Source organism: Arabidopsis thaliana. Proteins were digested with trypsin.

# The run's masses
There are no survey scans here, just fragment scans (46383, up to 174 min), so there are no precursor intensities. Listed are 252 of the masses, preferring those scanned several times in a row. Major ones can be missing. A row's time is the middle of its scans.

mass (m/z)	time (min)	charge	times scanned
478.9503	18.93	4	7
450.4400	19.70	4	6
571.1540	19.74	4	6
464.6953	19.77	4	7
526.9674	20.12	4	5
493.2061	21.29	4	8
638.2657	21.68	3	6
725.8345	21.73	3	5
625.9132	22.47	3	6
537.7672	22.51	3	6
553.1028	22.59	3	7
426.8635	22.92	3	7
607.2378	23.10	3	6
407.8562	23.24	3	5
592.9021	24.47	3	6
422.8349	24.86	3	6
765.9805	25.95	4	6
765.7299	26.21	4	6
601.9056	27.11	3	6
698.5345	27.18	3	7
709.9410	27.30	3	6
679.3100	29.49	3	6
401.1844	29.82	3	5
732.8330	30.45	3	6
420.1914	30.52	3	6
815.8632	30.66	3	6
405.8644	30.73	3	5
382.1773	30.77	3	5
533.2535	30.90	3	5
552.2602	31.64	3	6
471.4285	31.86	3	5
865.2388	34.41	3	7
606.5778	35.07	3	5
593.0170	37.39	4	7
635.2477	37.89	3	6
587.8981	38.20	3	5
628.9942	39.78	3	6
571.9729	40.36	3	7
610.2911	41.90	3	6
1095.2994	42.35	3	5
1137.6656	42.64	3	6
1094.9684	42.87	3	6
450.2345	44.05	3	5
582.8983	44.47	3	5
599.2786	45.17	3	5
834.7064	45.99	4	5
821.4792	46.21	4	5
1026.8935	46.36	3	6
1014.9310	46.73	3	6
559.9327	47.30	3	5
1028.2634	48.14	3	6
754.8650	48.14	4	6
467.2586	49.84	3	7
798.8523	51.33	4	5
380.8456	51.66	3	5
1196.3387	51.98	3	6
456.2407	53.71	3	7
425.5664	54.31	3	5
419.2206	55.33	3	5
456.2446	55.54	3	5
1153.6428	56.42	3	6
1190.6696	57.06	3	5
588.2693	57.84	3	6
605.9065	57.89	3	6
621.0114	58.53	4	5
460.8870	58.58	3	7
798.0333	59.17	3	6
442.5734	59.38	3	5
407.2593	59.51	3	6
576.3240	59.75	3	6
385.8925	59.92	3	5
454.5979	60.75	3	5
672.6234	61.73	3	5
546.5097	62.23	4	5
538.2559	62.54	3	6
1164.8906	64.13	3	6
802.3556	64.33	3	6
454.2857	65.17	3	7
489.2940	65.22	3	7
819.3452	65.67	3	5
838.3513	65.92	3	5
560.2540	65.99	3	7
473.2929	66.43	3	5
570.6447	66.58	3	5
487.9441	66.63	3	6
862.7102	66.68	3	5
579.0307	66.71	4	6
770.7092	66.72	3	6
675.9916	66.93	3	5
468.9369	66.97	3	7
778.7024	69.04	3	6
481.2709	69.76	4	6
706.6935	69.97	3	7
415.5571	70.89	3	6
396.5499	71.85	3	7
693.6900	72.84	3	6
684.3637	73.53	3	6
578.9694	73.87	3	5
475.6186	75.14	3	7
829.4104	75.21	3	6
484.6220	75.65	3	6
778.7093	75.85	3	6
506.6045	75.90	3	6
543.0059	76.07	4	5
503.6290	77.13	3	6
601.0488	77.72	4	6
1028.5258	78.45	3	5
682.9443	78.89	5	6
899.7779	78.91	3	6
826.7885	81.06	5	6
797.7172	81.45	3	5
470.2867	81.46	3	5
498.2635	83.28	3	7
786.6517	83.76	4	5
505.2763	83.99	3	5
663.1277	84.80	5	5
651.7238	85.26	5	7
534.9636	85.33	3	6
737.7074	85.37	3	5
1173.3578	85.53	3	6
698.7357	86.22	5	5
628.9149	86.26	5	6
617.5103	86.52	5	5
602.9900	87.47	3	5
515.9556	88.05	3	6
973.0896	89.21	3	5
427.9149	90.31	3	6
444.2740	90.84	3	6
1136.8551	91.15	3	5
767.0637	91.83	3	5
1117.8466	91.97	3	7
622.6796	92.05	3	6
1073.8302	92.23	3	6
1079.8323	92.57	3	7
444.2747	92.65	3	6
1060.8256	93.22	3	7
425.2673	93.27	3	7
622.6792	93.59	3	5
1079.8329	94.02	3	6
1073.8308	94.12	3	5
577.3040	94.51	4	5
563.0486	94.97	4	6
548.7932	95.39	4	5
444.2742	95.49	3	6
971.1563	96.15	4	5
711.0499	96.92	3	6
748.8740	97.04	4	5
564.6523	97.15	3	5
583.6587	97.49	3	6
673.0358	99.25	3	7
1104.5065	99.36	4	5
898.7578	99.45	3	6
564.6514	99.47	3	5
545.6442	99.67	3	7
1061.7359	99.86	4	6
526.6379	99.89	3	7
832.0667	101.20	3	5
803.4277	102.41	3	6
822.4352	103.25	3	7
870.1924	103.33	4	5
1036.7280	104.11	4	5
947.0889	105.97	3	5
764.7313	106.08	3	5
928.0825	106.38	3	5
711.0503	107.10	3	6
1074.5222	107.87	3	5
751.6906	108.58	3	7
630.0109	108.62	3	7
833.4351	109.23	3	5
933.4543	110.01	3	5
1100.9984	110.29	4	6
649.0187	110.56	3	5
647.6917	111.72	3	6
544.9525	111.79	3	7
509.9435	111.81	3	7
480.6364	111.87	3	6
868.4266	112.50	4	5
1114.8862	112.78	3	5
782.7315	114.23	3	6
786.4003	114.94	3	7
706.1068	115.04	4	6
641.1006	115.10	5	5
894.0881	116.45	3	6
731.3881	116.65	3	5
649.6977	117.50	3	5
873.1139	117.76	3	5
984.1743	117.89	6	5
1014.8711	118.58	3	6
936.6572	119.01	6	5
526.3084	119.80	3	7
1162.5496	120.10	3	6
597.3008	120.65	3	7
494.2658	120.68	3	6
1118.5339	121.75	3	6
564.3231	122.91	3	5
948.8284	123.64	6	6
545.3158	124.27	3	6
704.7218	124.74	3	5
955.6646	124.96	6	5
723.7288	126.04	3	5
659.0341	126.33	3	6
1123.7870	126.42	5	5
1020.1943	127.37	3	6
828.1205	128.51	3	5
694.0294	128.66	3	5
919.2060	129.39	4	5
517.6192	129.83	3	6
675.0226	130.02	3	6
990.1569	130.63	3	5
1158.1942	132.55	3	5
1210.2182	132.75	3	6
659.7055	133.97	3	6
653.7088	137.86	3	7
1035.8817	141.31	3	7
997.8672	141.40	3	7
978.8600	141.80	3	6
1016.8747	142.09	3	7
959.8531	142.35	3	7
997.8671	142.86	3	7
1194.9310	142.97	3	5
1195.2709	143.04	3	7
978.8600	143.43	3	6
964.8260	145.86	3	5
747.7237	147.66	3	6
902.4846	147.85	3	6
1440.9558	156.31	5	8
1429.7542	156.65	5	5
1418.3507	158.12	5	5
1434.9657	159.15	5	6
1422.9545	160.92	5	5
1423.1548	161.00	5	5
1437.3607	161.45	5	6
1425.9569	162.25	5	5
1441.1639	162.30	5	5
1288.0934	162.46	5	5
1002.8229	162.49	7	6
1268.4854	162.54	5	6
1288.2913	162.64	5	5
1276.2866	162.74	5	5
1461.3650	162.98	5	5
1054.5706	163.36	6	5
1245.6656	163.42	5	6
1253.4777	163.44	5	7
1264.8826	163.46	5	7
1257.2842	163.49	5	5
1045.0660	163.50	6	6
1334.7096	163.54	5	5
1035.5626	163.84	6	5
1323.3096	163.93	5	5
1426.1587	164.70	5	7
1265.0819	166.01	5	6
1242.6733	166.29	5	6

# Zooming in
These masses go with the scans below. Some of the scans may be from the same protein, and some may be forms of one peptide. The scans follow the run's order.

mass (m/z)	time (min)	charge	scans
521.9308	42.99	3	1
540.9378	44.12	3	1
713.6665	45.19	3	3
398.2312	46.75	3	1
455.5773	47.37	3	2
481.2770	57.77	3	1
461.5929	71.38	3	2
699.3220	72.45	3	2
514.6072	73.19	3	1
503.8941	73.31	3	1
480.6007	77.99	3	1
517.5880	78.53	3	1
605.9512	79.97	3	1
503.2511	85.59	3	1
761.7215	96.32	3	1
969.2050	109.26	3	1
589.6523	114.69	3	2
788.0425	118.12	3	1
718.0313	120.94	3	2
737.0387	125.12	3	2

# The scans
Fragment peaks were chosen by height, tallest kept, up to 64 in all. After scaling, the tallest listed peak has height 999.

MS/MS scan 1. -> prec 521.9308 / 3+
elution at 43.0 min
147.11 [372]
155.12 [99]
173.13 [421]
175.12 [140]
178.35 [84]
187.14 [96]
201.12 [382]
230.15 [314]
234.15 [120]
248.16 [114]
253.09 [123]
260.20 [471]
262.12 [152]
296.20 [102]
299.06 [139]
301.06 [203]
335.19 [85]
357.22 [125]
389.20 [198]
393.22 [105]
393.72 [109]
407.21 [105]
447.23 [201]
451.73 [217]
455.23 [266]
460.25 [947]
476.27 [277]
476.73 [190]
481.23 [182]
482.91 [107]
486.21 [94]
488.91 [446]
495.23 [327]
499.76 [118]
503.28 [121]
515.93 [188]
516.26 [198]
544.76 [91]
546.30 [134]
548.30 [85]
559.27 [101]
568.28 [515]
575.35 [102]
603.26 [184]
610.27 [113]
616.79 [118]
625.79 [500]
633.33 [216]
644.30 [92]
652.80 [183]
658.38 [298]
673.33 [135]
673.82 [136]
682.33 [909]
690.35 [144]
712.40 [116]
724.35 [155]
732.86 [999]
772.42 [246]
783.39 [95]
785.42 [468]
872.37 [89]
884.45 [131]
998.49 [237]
Assigned peaks: 147.11 [y1], 260.20 [y2], 476.27 [y4], 712.40 [y6], 884.45 [y8], 998.49 [y9], 568.28 [y10(2+)], 625.79 [y11(2+)], 682.33 [y12(2+)], 455.23 [y12(3+)], 732.86 [y13(2+)], 488.91 [y13(3+)], 201.12 [b2], 495.23 [b9(2+)], 544.76 [b10(2+)], 652.80 [b12(2+)], 559.27 [y10-18(2+)], 616.79 [y11-18(2+)], 673.33 [y12-18(2+)], 673.82 [y12-17(2+)], 296.20 [b3-18], 173.13 [a2], 515.93 [precursor-18(3+)], 516.26 [precursor-17(3+)], 253.09 [DH internal]
Suggested sequence: VTLDHNGDHVSELK (99%)

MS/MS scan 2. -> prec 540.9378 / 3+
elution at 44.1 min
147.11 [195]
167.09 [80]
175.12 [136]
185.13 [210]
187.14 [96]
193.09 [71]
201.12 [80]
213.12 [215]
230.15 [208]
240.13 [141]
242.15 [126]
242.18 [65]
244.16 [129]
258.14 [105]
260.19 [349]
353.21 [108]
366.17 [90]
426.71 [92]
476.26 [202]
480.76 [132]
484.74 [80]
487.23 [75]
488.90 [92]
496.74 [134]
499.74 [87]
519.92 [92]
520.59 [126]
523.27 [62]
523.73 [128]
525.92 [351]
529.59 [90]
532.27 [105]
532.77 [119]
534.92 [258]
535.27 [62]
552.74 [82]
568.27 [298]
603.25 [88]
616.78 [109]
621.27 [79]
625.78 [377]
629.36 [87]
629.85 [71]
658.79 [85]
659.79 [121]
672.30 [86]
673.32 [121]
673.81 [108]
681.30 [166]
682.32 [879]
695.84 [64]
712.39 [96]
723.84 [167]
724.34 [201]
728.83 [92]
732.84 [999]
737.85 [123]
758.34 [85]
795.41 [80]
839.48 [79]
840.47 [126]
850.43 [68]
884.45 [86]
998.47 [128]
Against scan 1, the neutral mass is about 57.02 Da heavier. The peaks in common include scan 1's y6, y8, y9, y10(2+), y11(2+), y12(2+), y13(2+) and y13(3+). Moved by the same mass, divided by the ion's charge: that scan's b2 to 258.14, b9(2+) to 523.73, b12(2+) to 681.30.
Assigned peaks: 147.11 [y1], 260.19 [y2], 476.26 [y4], 712.39 [y6], 884.45 [y8], 998.47 [y9], 499.74 [y9(2+)], 568.27 [y10(2+)], 625.78 [y11(2+)], 682.32 [y12(2+)], 732.84 [y13(2+)], 488.90 [y13(3+)], 258.14 [b2], 523.73 [b9(2+)], 616.78 [b11(2+)], 681.30 [b12(2+)], 737.85 [b13(2+)], 242.18 [y2-18], 673.32 [y12-18(2+)], 673.81 [y12-17(2+)], 723.84 [y13-18(2+)], 724.34 [y13-17(2+)], 240.13 [b2-18], 353.21 [b3-18], 672.30 [b12-18(2+)], 728.83 [b13-18(2+)], 230.15 [a2], 534.92 [precursor-18(3+)], 535.27 [precursor-17(3+)], 366.17 [LDH internal]
Suggested sequence: (cam)-VTLDHNGDHVSELK (85%) / something unlisted (15%)

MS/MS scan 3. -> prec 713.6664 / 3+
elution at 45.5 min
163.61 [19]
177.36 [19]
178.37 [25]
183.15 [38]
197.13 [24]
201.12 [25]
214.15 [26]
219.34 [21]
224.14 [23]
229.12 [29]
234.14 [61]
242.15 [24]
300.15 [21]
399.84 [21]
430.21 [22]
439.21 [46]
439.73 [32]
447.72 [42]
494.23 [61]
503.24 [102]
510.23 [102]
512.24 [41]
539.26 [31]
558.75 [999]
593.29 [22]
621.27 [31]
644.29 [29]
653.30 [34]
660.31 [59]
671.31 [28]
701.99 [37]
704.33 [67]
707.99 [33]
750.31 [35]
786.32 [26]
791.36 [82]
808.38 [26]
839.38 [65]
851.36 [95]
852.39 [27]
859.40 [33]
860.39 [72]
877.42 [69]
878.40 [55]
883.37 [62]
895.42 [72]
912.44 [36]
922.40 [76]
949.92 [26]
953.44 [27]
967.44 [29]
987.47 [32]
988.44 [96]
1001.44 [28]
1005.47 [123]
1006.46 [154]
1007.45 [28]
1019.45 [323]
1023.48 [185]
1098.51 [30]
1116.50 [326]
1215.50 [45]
Assigned peaks: 234.14 [y2], 621.27 [y5], 750.31 [y6], 851.36 [y7], 922.40 [y8], 1019.45 [y9], 510.23 [y9(2+)], 1116.50 [y10], 558.75 [y10(2+)], 242.15 [b2], 895.42 [b9], 1023.48 [b10], 1001.44 [y9-18], 224.14 [b2-18], 791.36 [b8-17], 877.42 [b9-18], 878.40 [b9-17], 439.21 [b9-18(2+)], 1005.47 [b10-18], 1006.46 [b10-17], 503.24 [b10-18(2+)], 214.15 [a2], 707.99 [precursor-17(3+)], 201.12 [LD-28 internal], 229.12 [LD internal]
Suggested sequence: QLLDHGGSSQPPATEEEESK (99%)

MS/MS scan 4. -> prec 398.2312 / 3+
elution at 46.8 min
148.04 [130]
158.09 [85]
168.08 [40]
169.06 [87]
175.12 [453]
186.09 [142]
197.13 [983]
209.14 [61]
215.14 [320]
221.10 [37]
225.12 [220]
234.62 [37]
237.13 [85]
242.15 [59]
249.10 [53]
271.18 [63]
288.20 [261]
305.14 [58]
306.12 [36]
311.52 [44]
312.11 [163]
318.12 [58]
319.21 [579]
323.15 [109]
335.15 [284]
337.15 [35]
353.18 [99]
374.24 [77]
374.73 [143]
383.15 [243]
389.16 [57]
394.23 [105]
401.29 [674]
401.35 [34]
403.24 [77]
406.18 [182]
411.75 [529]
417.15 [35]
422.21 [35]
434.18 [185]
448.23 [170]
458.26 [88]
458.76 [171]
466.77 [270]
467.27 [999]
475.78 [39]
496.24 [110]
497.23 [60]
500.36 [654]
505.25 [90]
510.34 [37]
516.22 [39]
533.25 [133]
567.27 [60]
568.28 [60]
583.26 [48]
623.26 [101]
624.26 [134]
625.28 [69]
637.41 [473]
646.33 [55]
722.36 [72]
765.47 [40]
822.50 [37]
Assigned peaks: 175.12 [y1], 288.20 [y2], 401.29 [y3], 500.36 [y4], 637.41 [y5], 319.21 [y5(2+)], 765.47 [y6], 822.50 [y7], 411.75 [y7(2+)], 475.78 [y8(2+)], 158.09 [y1-17], 271.18 [y2-17], 374.73 [y6-17(2+)], 403.24 [y7-17(2+)], 467.27 [y8-17(2+)], 225.12 [b2-18], 353.18 [b3-18], 215.14 [a2], 186.09 [QG internal], 209.14 [HV-28 internal], 237.13 [HV internal], 242.15 [LQ internal], 323.15 [GQH internal], 422.21 [GQHV internal]
Suggested sequence: ELQGQHVILR (99%)

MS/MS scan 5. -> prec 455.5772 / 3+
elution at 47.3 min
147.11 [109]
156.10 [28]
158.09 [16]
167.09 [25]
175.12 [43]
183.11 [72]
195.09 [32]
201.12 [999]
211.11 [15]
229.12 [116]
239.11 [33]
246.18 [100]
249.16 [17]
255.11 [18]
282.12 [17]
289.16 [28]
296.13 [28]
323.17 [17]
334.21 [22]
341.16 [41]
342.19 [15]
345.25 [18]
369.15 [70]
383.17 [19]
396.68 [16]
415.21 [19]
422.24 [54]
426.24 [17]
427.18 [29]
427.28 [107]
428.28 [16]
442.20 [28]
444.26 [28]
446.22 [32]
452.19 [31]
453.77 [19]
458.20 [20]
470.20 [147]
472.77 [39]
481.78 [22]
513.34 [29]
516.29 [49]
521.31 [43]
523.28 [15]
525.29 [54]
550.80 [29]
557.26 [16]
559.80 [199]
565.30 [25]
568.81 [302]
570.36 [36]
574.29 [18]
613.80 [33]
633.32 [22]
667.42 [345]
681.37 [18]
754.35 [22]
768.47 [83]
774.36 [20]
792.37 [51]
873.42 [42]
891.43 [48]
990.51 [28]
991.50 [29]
Assigned peaks: 147.11 [y1], 246.18 [y2], 345.25 [y3], 513.34 [y5], 570.36 [y6], 667.42 [y7], 334.21 [y7(2+)], 768.47 [y8], 481.78 [y10(2+)], 525.29 [y11(2+)], 568.81 [y12(2+)], 229.12 [b2], 444.26 [y9-18(2+)], 472.77 [y10-18(2+)], 516.29 [y11-18(2+)], 559.80 [y12-18(2+)], 211.11 [b2-18], 201.12 [a2], 167.09 [GH-28 internal], 195.09 [GH internal], 239.11 [HT internal], 282.12 [SGH internal], 296.13 [GHT internal], 323.17 [PGPA internal], 369.15 [SSGH internal], 383.17 [SGHT internal], 422.24 [PGPAV internal], 521.31 [PGPAVV internal]
Suggested sequence: DLSSGHTPGPAVVK (99%)

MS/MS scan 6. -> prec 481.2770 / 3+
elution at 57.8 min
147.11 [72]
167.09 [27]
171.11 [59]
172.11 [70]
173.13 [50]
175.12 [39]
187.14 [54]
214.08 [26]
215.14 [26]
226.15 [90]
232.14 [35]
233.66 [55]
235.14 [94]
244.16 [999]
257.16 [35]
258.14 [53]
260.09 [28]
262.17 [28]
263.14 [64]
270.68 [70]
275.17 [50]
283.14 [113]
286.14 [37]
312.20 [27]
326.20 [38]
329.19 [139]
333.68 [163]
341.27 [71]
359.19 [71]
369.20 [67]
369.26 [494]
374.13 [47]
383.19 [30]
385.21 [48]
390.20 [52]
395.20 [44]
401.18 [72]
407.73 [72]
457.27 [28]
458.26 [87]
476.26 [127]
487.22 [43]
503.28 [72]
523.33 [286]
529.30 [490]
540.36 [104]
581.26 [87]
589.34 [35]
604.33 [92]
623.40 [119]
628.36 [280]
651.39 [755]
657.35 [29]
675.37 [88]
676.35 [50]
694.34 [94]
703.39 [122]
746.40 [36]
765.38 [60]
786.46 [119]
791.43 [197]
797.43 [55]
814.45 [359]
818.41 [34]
Assigned peaks: 147.11 [y1], 244.16 [y2], 359.19 [y3], 458.26 [y4], 529.30 [y5], 628.36 [y6], 791.43 [y7], 369.26 [b3], 233.66 [b4(2+)], 523.33 [b5], 262.17 [b5(2+)], 651.39 [b6], 326.20 [b6(2+)], 814.45 [b7], 407.73 [b7(2+)], 457.27 [b8(2+)], 226.15 [y2-18], 797.43 [b7-17], 341.27 [a3], 623.40 [a6], 786.46 [a7], 171.11 [VA internal], 235.14 [YV-28 internal], 263.14 [YV internal], 283.14 [PGQ internal], 286.14 [AVD internal], 383.19 [AVDP internal], 385.21 [VAVD internal]
Suggested sequence: RIVPGQYVAVDPK (99%)

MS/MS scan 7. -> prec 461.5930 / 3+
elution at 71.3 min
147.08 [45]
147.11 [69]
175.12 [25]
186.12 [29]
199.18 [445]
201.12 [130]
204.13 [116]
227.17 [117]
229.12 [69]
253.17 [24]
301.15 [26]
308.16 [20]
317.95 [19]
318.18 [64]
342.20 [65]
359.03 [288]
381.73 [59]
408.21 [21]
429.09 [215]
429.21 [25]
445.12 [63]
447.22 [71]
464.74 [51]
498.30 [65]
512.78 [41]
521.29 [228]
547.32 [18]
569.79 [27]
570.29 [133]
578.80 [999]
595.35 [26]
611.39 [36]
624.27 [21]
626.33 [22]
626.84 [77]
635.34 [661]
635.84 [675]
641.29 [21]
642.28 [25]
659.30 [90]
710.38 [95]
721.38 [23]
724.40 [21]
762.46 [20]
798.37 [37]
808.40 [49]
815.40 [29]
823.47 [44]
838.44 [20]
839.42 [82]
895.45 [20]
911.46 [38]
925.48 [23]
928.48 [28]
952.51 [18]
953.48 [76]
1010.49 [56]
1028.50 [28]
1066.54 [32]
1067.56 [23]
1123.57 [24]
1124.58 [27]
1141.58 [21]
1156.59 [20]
Assigned peaks: 147.11 [y1], 204.13 [y2], 318.18 [y3], 447.22 [y4], 659.30 [y6], 815.40 [y7], 928.48 [y8], 464.74 [y8(2+)], 521.29 [y9(2+)], 1156.59 [y10], 578.80 [y10(2+)], 635.34 [y11(2+)], 227.17 [b2], 342.20 [b3], 186.12 [y2-18], 301.15 [y3-17], 429.21 [y4-18], 641.29 [y6-18], 798.37 [y7-17], 911.46 [y8-17], 512.78 [y9-17(2+)], 569.79 [y10-18(2+)], 570.29 [y10-17(2+)], 626.33 [y11-18(2+)], 626.84 [y11-17(2+)], 199.18 [a2], 201.12 [LD-28 internal], 229.12 [LD internal], 498.30 [DLLR internal], 635.84 [y11(2+)+i]
Suggested sequence: ILDLLRPDENGK (99%)

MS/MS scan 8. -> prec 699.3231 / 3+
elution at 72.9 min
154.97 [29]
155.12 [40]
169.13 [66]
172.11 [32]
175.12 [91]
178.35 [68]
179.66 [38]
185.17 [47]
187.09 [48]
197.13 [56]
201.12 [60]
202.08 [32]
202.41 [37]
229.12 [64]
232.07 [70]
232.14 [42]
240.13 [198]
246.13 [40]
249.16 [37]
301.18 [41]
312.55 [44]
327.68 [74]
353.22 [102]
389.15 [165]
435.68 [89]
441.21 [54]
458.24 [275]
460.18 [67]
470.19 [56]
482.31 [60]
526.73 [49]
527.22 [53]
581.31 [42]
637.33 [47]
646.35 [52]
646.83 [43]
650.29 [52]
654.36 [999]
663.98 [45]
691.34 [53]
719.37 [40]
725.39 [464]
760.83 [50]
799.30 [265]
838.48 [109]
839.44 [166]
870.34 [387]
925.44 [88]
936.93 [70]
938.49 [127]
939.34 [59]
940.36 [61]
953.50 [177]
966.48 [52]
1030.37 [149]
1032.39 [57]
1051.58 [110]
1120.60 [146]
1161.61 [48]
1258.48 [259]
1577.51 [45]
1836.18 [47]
Assigned peaks: 175.12 [y1], 232.14 [y2], 458.24 [y4], 654.36 [y6], 327.68 [y6(2+)], 725.39 [y7], 838.48 [y8], 953.50 [y9], 799.30 [b7], 870.34 [b8], 435.68 [b8(2+)], 1030.37 [b9], 1258.48 [b11], 441.21 [y4-17], 637.33 [y6-17], 169.13 [PV-28 internal], 197.13 [PV internal], 201.12 [LD-28 internal], 229.12 [LD internal], 232.07 [AC(cam) internal], 389.15 [C(cam)LD internal], 460.18 [AC(cam)LD internal]
Suggested sequence: (carb)-HEMSGDVAC(cam)LDIAPVPEGR (70%) / something unlisted (30%)

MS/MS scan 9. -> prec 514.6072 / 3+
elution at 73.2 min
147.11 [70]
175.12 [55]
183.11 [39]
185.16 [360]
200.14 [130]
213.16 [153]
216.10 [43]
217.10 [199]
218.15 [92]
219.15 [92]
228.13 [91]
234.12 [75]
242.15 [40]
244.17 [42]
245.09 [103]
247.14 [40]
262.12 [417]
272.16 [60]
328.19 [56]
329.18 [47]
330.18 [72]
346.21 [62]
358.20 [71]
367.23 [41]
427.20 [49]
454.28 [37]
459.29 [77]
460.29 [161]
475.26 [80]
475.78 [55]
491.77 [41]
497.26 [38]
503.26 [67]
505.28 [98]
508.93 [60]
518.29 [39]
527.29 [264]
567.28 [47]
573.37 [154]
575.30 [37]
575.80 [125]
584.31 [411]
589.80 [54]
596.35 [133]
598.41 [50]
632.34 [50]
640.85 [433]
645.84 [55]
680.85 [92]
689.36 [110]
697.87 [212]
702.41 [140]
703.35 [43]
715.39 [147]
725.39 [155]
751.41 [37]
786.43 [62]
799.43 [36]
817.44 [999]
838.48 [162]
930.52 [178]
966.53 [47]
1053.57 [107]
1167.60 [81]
Assigned peaks: 147.11 [y1], 218.15 [y2], 346.21 [y3], 459.29 [y4], 596.35 [y5], 725.39 [y6], 838.48 [y7], 966.53 [y8], 1053.57 [y9], 527.29 [y9(2+)], 1167.60 [y10], 584.31 [y10(2+)], 640.85 [y11(2+)], 697.87 [y12(2+)], 262.12 [b2], 200.14 [y2-18], 329.18 [y3-17], 475.26 [y8-17(2+)], 518.29 [y9-18(2+)], 575.30 [y10-18(2+)], 575.80 [y10-17(2+)], 632.34 [y11-17(2+)], 245.09 [b2-17], 589.80 [b10-18(2+)], 234.12 [a2], 508.93 [precursor-17(3+)], 216.10 [SQ internal], 228.13 [NI internal], 242.15 [QL internal]
Suggested sequence: FNINSQLEHLQAK (99%)

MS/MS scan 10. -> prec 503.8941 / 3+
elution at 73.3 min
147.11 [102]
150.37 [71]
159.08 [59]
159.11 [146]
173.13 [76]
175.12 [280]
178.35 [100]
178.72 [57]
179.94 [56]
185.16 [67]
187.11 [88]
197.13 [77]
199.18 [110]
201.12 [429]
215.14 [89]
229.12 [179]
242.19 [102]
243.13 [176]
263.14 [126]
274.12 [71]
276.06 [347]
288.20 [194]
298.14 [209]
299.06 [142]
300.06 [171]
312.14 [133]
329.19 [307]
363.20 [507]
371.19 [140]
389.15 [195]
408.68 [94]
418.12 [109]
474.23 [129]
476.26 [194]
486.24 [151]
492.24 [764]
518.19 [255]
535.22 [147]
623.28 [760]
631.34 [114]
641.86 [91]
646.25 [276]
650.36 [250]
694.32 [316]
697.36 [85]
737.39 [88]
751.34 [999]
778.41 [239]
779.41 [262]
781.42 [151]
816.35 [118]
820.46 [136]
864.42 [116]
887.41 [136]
Assigned peaks: 175.12 [y1], 363.20 [y3], 492.24 [y4], 623.28 [y5], 312.14 [y5(2+)], 694.32 [y6], 751.34 [y7], 864.42 [y8], 276.06 [b2], 389.15 [b3], 518.19 [b4], 646.25 [b5], 816.35 [b7], 474.23 [y4-18], 215.14 [IE-28 internal], 243.13 [IE internal], 274.12 [C(cam)I internal], 371.19 [IEQ internal]
Suggested sequence: DC(cam)IEQLGAMETSR (99%)

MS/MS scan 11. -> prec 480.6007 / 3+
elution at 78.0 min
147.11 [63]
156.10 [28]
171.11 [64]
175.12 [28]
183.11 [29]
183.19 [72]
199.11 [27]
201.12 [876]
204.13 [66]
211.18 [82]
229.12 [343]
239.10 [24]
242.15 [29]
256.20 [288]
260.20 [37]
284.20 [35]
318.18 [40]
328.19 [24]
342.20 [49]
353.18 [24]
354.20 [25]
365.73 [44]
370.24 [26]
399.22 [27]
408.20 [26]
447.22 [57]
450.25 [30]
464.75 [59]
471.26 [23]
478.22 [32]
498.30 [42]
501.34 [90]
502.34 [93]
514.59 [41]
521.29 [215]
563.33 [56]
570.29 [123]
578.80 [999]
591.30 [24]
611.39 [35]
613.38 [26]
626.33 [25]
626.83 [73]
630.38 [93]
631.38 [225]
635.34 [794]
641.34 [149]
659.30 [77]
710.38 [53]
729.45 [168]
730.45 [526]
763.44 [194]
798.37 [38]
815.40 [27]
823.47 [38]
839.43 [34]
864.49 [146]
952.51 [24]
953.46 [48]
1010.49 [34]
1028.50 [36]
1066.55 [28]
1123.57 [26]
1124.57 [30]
Compared with scan 7, this peptide measures about 57.02 Da heavier. Recurring here: that scan's y3, y4, y6, y7, y8(2+), y9(2+), y10(2+) and y11(2+). Shifted by that mass: that scan's b2 to 284.20, b3 to 399.22.
Assigned peaks: 147.11 [y1], 204.13 [y2], 318.18 [y3], 447.22 [y4], 659.30 [y6], 815.40 [y7], 408.20 [y7(2+)], 464.75 [y8(2+)], 521.29 [y9(2+)], 578.80 [y10(2+)], 635.34 [y11(2+)], 171.11 [b1], 284.20 [b2], 399.22 [b3], 798.37 [y7-17], 570.29 [y10-17(2+)], 626.33 [y11-18(2+)], 626.83 [y11-17(2+)], 256.20 [a2], 201.12 [LD-28 internal], 229.12 [LD internal], 342.20 [LDL internal], 498.30 [DLLR internal]
Suggested sequence: (cam)-ILDLLRPDENGK (85%) / something unlisted (15%)

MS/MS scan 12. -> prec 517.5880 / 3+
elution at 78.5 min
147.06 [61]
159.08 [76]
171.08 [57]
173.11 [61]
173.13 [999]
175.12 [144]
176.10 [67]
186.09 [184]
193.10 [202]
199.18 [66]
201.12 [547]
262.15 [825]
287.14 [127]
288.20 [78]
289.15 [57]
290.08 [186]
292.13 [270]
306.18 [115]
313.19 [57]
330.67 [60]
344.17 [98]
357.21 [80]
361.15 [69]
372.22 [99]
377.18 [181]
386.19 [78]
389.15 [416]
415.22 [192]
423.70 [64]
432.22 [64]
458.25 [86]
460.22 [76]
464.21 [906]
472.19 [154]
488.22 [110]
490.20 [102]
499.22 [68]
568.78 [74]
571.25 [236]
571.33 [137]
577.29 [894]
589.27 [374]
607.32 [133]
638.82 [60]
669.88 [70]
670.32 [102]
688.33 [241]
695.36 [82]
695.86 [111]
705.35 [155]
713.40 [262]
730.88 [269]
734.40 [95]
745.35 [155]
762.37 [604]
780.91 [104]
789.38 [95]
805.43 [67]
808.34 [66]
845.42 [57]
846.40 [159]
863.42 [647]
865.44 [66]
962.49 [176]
Assigned peaks: nothing assigned
Suggested sequence: no reliable match

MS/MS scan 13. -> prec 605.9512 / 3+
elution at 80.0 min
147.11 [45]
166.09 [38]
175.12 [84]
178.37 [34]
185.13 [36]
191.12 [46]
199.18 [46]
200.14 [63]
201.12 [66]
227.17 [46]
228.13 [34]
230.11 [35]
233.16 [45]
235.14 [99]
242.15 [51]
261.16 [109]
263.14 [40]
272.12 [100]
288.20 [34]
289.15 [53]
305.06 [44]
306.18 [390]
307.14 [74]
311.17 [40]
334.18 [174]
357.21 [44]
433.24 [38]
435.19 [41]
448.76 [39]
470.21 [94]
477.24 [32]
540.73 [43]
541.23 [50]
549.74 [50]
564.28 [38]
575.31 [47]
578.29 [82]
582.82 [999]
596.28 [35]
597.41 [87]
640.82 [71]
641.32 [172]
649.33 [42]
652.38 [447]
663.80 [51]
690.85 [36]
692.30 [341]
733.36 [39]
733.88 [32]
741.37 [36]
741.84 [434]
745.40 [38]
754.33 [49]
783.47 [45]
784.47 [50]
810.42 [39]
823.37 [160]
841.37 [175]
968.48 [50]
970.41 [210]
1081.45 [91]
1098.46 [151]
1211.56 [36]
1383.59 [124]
Assigned peaks: 147.11 [y1], 307.14 [y2], 470.21 [y3], 754.33 [y5], 841.37 [y6], 970.41 [y7], 1098.46 [y8], 549.74 [y8(2+)], 663.80 [y10(2+)], 1383.59 [y11], 692.30 [y11(2+)], 741.84 [y12(2+)], 823.37 [y13(2+)], 334.18 [b2], 433.24 [b3], 1081.45 [y8-17], 540.73 [y8-18(2+)], 541.23 [y8-17(2+)], 306.18 [a2], 235.14 [YV-28 internal], 242.15 [IQ internal], 263.14 [YV internal], 272.12 [VGD internal], 435.19 [YVGD internal]
Suggested sequence: (cam)-IYVGDIQESFHYC(cam)K (70%) / something unlisted (30%)

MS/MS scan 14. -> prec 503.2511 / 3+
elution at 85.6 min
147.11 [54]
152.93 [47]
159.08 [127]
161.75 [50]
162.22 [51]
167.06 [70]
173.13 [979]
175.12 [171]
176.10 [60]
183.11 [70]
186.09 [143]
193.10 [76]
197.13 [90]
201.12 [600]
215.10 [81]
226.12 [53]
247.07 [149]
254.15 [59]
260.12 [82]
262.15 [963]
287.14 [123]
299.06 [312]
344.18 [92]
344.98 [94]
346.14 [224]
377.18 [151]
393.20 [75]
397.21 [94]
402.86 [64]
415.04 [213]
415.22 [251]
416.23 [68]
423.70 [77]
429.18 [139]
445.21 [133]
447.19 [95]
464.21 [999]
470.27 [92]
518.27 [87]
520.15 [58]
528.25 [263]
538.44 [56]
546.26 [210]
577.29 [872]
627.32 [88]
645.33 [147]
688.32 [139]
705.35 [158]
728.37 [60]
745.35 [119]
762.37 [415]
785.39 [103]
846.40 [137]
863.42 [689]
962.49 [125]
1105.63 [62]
Assigned peaks: 175.12 [y1], 262.15 [y2], 377.18 [y3], 464.21 [y4], 577.29 [y5], 705.35 [y6], 762.37 [y7], 863.42 [y8], 962.49 [y9], 201.12 [b2], 415.22 [b4], 546.26 [b5], 645.33 [b6], 447.19 [y4-17], 688.32 [y6-17], 344.18 [y6-18(2+)], 745.35 [y7-17], 423.70 [y8-17(2+)], 183.11 [b2-18], 397.21 [b4-18], 528.25 [b5-18], 627.32 [b6-18], 728.37 [b7-18], 785.39 [b8-18], 173.13 [a2], 518.27 [a5], 159.08 [TG internal], 186.09 [GQ internal], 215.10 [VD internal], 247.07 [DM internal], 287.14 [TGQ internal], 346.14 [VDM internal], 445.21 [VVDM internal]
Suggested sequence: TVVDMVTGQLSDSR (99%)

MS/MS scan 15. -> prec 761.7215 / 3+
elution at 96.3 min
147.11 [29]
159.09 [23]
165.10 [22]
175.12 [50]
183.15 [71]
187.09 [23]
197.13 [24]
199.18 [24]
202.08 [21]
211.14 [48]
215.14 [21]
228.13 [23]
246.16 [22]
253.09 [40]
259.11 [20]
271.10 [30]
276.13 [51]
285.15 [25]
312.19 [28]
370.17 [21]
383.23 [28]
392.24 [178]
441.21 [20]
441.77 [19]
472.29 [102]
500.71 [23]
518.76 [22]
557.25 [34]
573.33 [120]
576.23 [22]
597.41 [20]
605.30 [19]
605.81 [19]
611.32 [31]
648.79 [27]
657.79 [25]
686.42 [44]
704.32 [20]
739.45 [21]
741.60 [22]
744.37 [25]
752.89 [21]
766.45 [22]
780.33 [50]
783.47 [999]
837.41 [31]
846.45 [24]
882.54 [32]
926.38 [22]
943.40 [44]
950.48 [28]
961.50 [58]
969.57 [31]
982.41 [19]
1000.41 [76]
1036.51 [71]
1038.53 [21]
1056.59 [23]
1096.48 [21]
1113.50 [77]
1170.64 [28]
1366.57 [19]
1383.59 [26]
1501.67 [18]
Assigned peaks: 175.12 [y1], 472.29 [y4], 573.33 [y5], 686.42 [y6], 783.47 [y7], 392.24 [y7(2+)], 882.54 [y8], 441.77 [y8(2+)], 969.57 [y9], 1170.64 [y11], 276.13 [b2], 576.23 [b5], 780.33 [b7], 943.40 [b8], 1000.41 [b9], 1113.50 [b10], 228.13 [y4-17(2+)], 766.45 [y7-17], 383.23 [y7-18(2+)], 259.11 [b2-17], 982.41 [b9-18], 1096.48 [b10-17], 1383.59 [b13-18], 183.15 [PI-28 internal], 197.13 [VP internal], 202.08 [NS internal], 211.14 [PI internal], 215.14 [IT internal], 285.15 [GIN internal], 312.19 [PIT internal]
Suggested sequence: FQGQDGFYGINSSVPITPVTR (99%)

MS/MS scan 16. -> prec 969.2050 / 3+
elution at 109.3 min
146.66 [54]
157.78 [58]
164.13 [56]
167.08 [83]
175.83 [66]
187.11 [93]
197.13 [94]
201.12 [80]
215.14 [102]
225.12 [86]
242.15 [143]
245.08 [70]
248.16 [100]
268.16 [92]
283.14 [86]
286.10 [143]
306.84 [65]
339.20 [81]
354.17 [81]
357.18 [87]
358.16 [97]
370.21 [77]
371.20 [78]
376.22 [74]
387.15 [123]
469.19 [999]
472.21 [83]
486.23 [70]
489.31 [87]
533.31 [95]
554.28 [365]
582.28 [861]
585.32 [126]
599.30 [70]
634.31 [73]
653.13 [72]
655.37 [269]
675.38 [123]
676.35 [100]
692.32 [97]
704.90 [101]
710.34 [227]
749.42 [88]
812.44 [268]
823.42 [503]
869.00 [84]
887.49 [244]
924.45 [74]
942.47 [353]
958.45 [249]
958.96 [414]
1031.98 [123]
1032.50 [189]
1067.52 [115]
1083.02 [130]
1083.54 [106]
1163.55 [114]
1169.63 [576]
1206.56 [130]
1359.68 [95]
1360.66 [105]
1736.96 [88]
Assigned peaks: nothing assigned
Suggested sequence: unknown

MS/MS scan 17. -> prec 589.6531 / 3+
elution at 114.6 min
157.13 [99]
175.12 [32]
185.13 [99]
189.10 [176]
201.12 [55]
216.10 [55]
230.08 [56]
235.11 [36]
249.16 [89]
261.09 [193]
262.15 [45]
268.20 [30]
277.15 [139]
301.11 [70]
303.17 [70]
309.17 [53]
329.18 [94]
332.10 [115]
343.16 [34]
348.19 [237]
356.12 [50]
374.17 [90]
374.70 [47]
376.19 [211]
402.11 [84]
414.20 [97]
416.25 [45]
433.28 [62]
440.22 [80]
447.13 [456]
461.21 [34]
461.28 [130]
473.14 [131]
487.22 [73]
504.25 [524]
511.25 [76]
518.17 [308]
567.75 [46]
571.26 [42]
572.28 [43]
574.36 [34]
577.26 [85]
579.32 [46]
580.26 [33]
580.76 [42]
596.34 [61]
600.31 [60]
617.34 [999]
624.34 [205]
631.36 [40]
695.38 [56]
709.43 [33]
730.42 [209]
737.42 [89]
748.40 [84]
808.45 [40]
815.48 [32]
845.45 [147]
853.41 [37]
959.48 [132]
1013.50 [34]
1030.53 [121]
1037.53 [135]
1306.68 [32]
Assigned peaks: 175.12 [y1], 262.15 [y2], 376.19 [y3], 504.25 [y4], 617.34 [y5], 309.17 [y5(2+)], 730.42 [y6], 845.45 [y7], 959.48 [y8], 1030.53 [y9], 1306.68 [y11], 185.13 [b2], 348.19 [b3], 461.28 [b4], 624.34 [b5], 737.42 [b6], 1037.53 [b9], 487.22 [y4-17], 600.31 [y5-17], 1013.50 [y9-17], 157.13 [a2], 433.28 [a4], 596.34 [a5], 709.43 [a6], 230.08 [ND internal], 235.11 [AY internal], 249.16 [YL-28 internal], 277.15 [YL internal], 301.11 [AND internal], 414.20 [LAND internal], 440.22 [YLY internal], 511.25 [AYLY internal]
Suggested sequence: LAYLYLANDILQNSR (99%)

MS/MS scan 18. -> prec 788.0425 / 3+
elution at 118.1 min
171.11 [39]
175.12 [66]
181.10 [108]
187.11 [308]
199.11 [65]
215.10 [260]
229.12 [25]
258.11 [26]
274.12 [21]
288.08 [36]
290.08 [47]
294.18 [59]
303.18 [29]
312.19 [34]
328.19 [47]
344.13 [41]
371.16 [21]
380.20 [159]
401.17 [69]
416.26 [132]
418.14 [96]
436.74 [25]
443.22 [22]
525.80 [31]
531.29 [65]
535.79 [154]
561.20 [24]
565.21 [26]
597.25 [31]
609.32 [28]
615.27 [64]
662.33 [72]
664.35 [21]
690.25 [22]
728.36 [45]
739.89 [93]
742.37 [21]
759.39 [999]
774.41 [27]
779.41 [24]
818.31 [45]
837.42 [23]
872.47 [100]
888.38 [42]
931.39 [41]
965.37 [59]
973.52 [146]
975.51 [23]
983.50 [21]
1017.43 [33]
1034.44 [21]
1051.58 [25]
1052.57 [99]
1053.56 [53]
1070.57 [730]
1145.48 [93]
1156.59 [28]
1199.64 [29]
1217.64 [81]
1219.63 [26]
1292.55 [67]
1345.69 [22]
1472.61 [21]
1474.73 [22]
Assigned peaks: 175.12 [y1], 303.18 [y2], 416.26 [y3], 531.29 [y4], 662.33 [y5], 759.39 [y6], 380.20 [y6(2+)], 872.47 [y7], 436.74 [y7(2+)], 973.52 [y8], 1070.57 [y9], 535.79 [y9(2+)], 1217.64 [y10], 609.32 [y10(2+)], 1345.69 [y11], 215.10 [b2], 328.19 [b3], 443.22 [b4], 615.27 [b6], 728.36 [b7], 888.38 [b8], 1017.43 [b9], 1145.48 [b10], 1292.55 [b11], 742.37 [y6-17], 1052.57 [y9-18], 1053.56 [y9-17], 1199.64 [y10-18], 664.35 [y11-18(2+)], 597.25 [b6-18], 187.11 [a2], 171.11 [PT-28 internal], 181.10 [PT-18 internal], 199.11 [PT internal], 229.12 [ID internal], 258.11 [EQ internal], 274.12 [LC(cam) internal], 288.08 [DGD internal], 290.08 [C(cam)E internal], 294.18 [PTL-18 internal], 312.19 [PTL internal], 344.13 [PMD internal], 401.17 [IDGD internal], 418.14 [C(cam)EQ internal]
Suggested sequence: DVIDGDLC(cam)EQFPTLPMDLQR (99%)

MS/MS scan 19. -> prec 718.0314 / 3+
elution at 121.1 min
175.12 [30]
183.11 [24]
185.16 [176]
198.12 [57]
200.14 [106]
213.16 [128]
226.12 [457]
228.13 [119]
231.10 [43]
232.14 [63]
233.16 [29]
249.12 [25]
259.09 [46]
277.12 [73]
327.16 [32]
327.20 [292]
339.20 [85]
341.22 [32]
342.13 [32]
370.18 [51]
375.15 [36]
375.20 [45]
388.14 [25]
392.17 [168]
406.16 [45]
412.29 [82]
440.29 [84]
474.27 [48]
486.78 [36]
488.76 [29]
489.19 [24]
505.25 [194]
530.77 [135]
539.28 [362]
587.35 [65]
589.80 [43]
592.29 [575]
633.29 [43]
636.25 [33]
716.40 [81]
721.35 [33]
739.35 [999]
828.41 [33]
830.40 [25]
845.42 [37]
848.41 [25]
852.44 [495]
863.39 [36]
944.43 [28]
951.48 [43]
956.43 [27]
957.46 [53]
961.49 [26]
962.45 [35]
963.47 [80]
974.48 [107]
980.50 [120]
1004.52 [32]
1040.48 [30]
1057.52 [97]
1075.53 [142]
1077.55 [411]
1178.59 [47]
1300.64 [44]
Assigned peaks: 175.12 [y1], 232.14 [y2], 392.17 [y3], 505.25 [y4], 592.29 [y5], 739.35 [y6], 370.18 [y6(2+)], 852.44 [y7], 980.50 [y8], 1077.55 [y9], 539.28 [y9(2+)], 1178.59 [y10], 589.80 [y10(2+)], 213.16 [b2], 327.20 [b3], 440.29 [b4], 587.35 [b5], 716.40 [b6], 974.48 [b8], 1075.53 [b9], 1300.64 [b11], 375.15 [y3-17], 721.35 [y6-18], 963.47 [y8-17], 530.77 [y9-17(2+)], 828.41 [b7-17], 957.46 [b8-17], 1057.52 [b9-18], 185.16 [a2], 412.29 [a4], 198.12 [PQ-28 internal], 200.14 [LN-28 internal], 226.12 [PQ internal], 228.13 [LN internal], 231.10 [ET internal], 249.12 [FE-28 internal], 259.09 [EE internal], 277.12 [FE internal], 327.16 [TPQ internal], 339.20 [PQI internal], 341.22 [LNI internal], 375.20 [NIF internal], 388.14 [EEE internal], 406.16 [FEE internal]
Suggested sequence: VLNIFEEETPQIFSLC(cam)GR (99%)

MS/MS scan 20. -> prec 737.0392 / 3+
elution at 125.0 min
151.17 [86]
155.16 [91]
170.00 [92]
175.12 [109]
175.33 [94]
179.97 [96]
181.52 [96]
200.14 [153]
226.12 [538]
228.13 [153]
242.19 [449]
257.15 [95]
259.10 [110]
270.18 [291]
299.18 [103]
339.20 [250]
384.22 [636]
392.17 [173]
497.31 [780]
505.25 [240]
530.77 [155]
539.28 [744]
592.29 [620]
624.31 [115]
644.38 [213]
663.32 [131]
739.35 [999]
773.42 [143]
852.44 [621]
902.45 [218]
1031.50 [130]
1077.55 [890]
Relative to scan 19, the neutral mass is about 57.02 Da heavier. Shared peaks include scan 19's y1, y3, y4, y5, y6, y7, y9 and y9(2+). Shifted by that mass: that scan's b2 to 270.18, b3 to 384.22, b4 to 497.31, b5 to 644.38, b6 to 773.42.
Assigned peaks: 175.12 [y1], 392.17 [y3], 505.25 [y4], 592.29 [y5], 739.35 [y6], 852.44 [y7], 1077.55 [y9], 539.28 [y9(2+)], 270.18 [b2], 384.22 [b3], 497.31 [b4], 644.38 [b5], 773.42 [b6], 902.45 [b7], 1031.50 [b8], 530.77 [y9-17(2+)], 242.19 [a2], 200.14 [LN-28 internal], 226.12 [PQ internal], 228.13 [LN internal], 339.20 [PQI internal]
Suggested sequence: (cam)-VLNIFEEETPQIFSLC(cam)GR (75%) / something unlisted (25%)

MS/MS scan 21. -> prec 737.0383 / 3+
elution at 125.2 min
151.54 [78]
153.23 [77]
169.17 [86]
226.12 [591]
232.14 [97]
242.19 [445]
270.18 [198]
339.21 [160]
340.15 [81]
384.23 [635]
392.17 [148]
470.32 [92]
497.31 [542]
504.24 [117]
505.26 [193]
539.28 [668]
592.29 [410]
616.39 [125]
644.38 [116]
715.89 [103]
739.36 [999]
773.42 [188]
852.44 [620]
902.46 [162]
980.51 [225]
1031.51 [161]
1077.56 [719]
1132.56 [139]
Relative to scan 19, the neutral mass is about 57.02 Da heavier. Recurring here: that scan's y3, y4, y5, y6, y7, y8, y9 and y9(2+). Moved by the same mass: scan 19's b2 to 270.18, b3 to 384.23, b4 to 497.31, b5 to 644.38, b6 to 773.42.
Assigned peaks: 232.14 [y2], 392.17 [y3], 505.26 [y4], 592.29 [y5], 739.36 [y6], 852.44 [y7], 980.51 [y8], 1077.56 [y9], 539.28 [y9(2+)], 270.18 [b2], 384.23 [b3], 497.31 [b4], 644.38 [b5], 773.42 [b6], 902.46 [b7], 1031.51 [b8], 1132.56 [b9], 242.19 [a2], 226.12 [PQ internal], 339.21 [PQI internal]
Suggested sequence: (cam)-VLNIFEEETPQIFSLC(cam)GR (75%) / something unlisted (25%)

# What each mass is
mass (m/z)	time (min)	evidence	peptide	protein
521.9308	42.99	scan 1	VTLDHNGDHVSELK	SAP130A
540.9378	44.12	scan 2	(cam)-VTLDHNGDHVSELK	SAP130A
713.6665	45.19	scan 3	QLLDHGGSSQPPATEEEESK	CID domain-containing protein (A0A5S9XG06)
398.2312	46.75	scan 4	ELQGQHVILR	CID domain-containing protein (A0A5S9XG06)
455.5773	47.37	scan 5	DLSSGHTPGPAVVK	CID domain-containing protein (A0A5S9XG06)
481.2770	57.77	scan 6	RIVPGQYVAVDPK	SAP130A
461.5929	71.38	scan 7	ILDLLRPDENGK	SAP130A
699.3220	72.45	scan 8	(carb)-HEMSGDVAC(cam)LDIAPVPEGR (uncertain)	SAP130A, if the peptide is right
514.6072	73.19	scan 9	FNINSQLEHLQAK	At3g23325 (or a close relative)
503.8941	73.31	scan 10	DC(cam)IEQLGAMETSR	CID domain-containing protein (A0A5S9XG06)
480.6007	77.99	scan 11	(cam)-ILDLLRPDENGK	SAP130A
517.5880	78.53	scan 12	no label	-
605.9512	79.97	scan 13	(cam)-IYVGDIQESFHYC(cam)K (uncertain)	SAP130A, if the peptide is right
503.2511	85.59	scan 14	TVVDMVTGQLSDSR	SAP130A
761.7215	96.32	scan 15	FQGQDGFYGINSSVPITPVTR	CID domain-containing protein (A0A5S9XG06)
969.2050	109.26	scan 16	no label	-
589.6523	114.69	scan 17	LAYLYLANDILQNSR	CID domain-containing protein (A0A5S9XG06)
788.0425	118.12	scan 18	DVIDGDLC(cam)EQFPTLPMDLQR	SAP130A
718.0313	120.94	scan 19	VLNIFEEETPQIFSLC(cam)GR	SAP130A
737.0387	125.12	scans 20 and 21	(cam)-VLNIFEEETPQIFSLC(cam)GR (uncertain)	SAP130A, if the peptide is right

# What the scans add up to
- Scans 1, 2, 6, 7, 11, 14, 18 and 19: 6 peptides of Spliceosome-associated protein 130 A (SAP130A, P0DKL4). These scans cover residues 37-48, 113-125, 309-322, 410-427, 672-685 and 1170-1189 of its 1214 residues. Scans 8, 13, 20 and 21 may belong here too.
- Scans 3, 4, 5, 10, 15 and 17: 6 peptides of CID domain-containing protein (C24_LOCUS14029, A0A5S9XG06). These scans cover residues 58-72, 201-237, 278-297 and 492-512 of its 513 residues.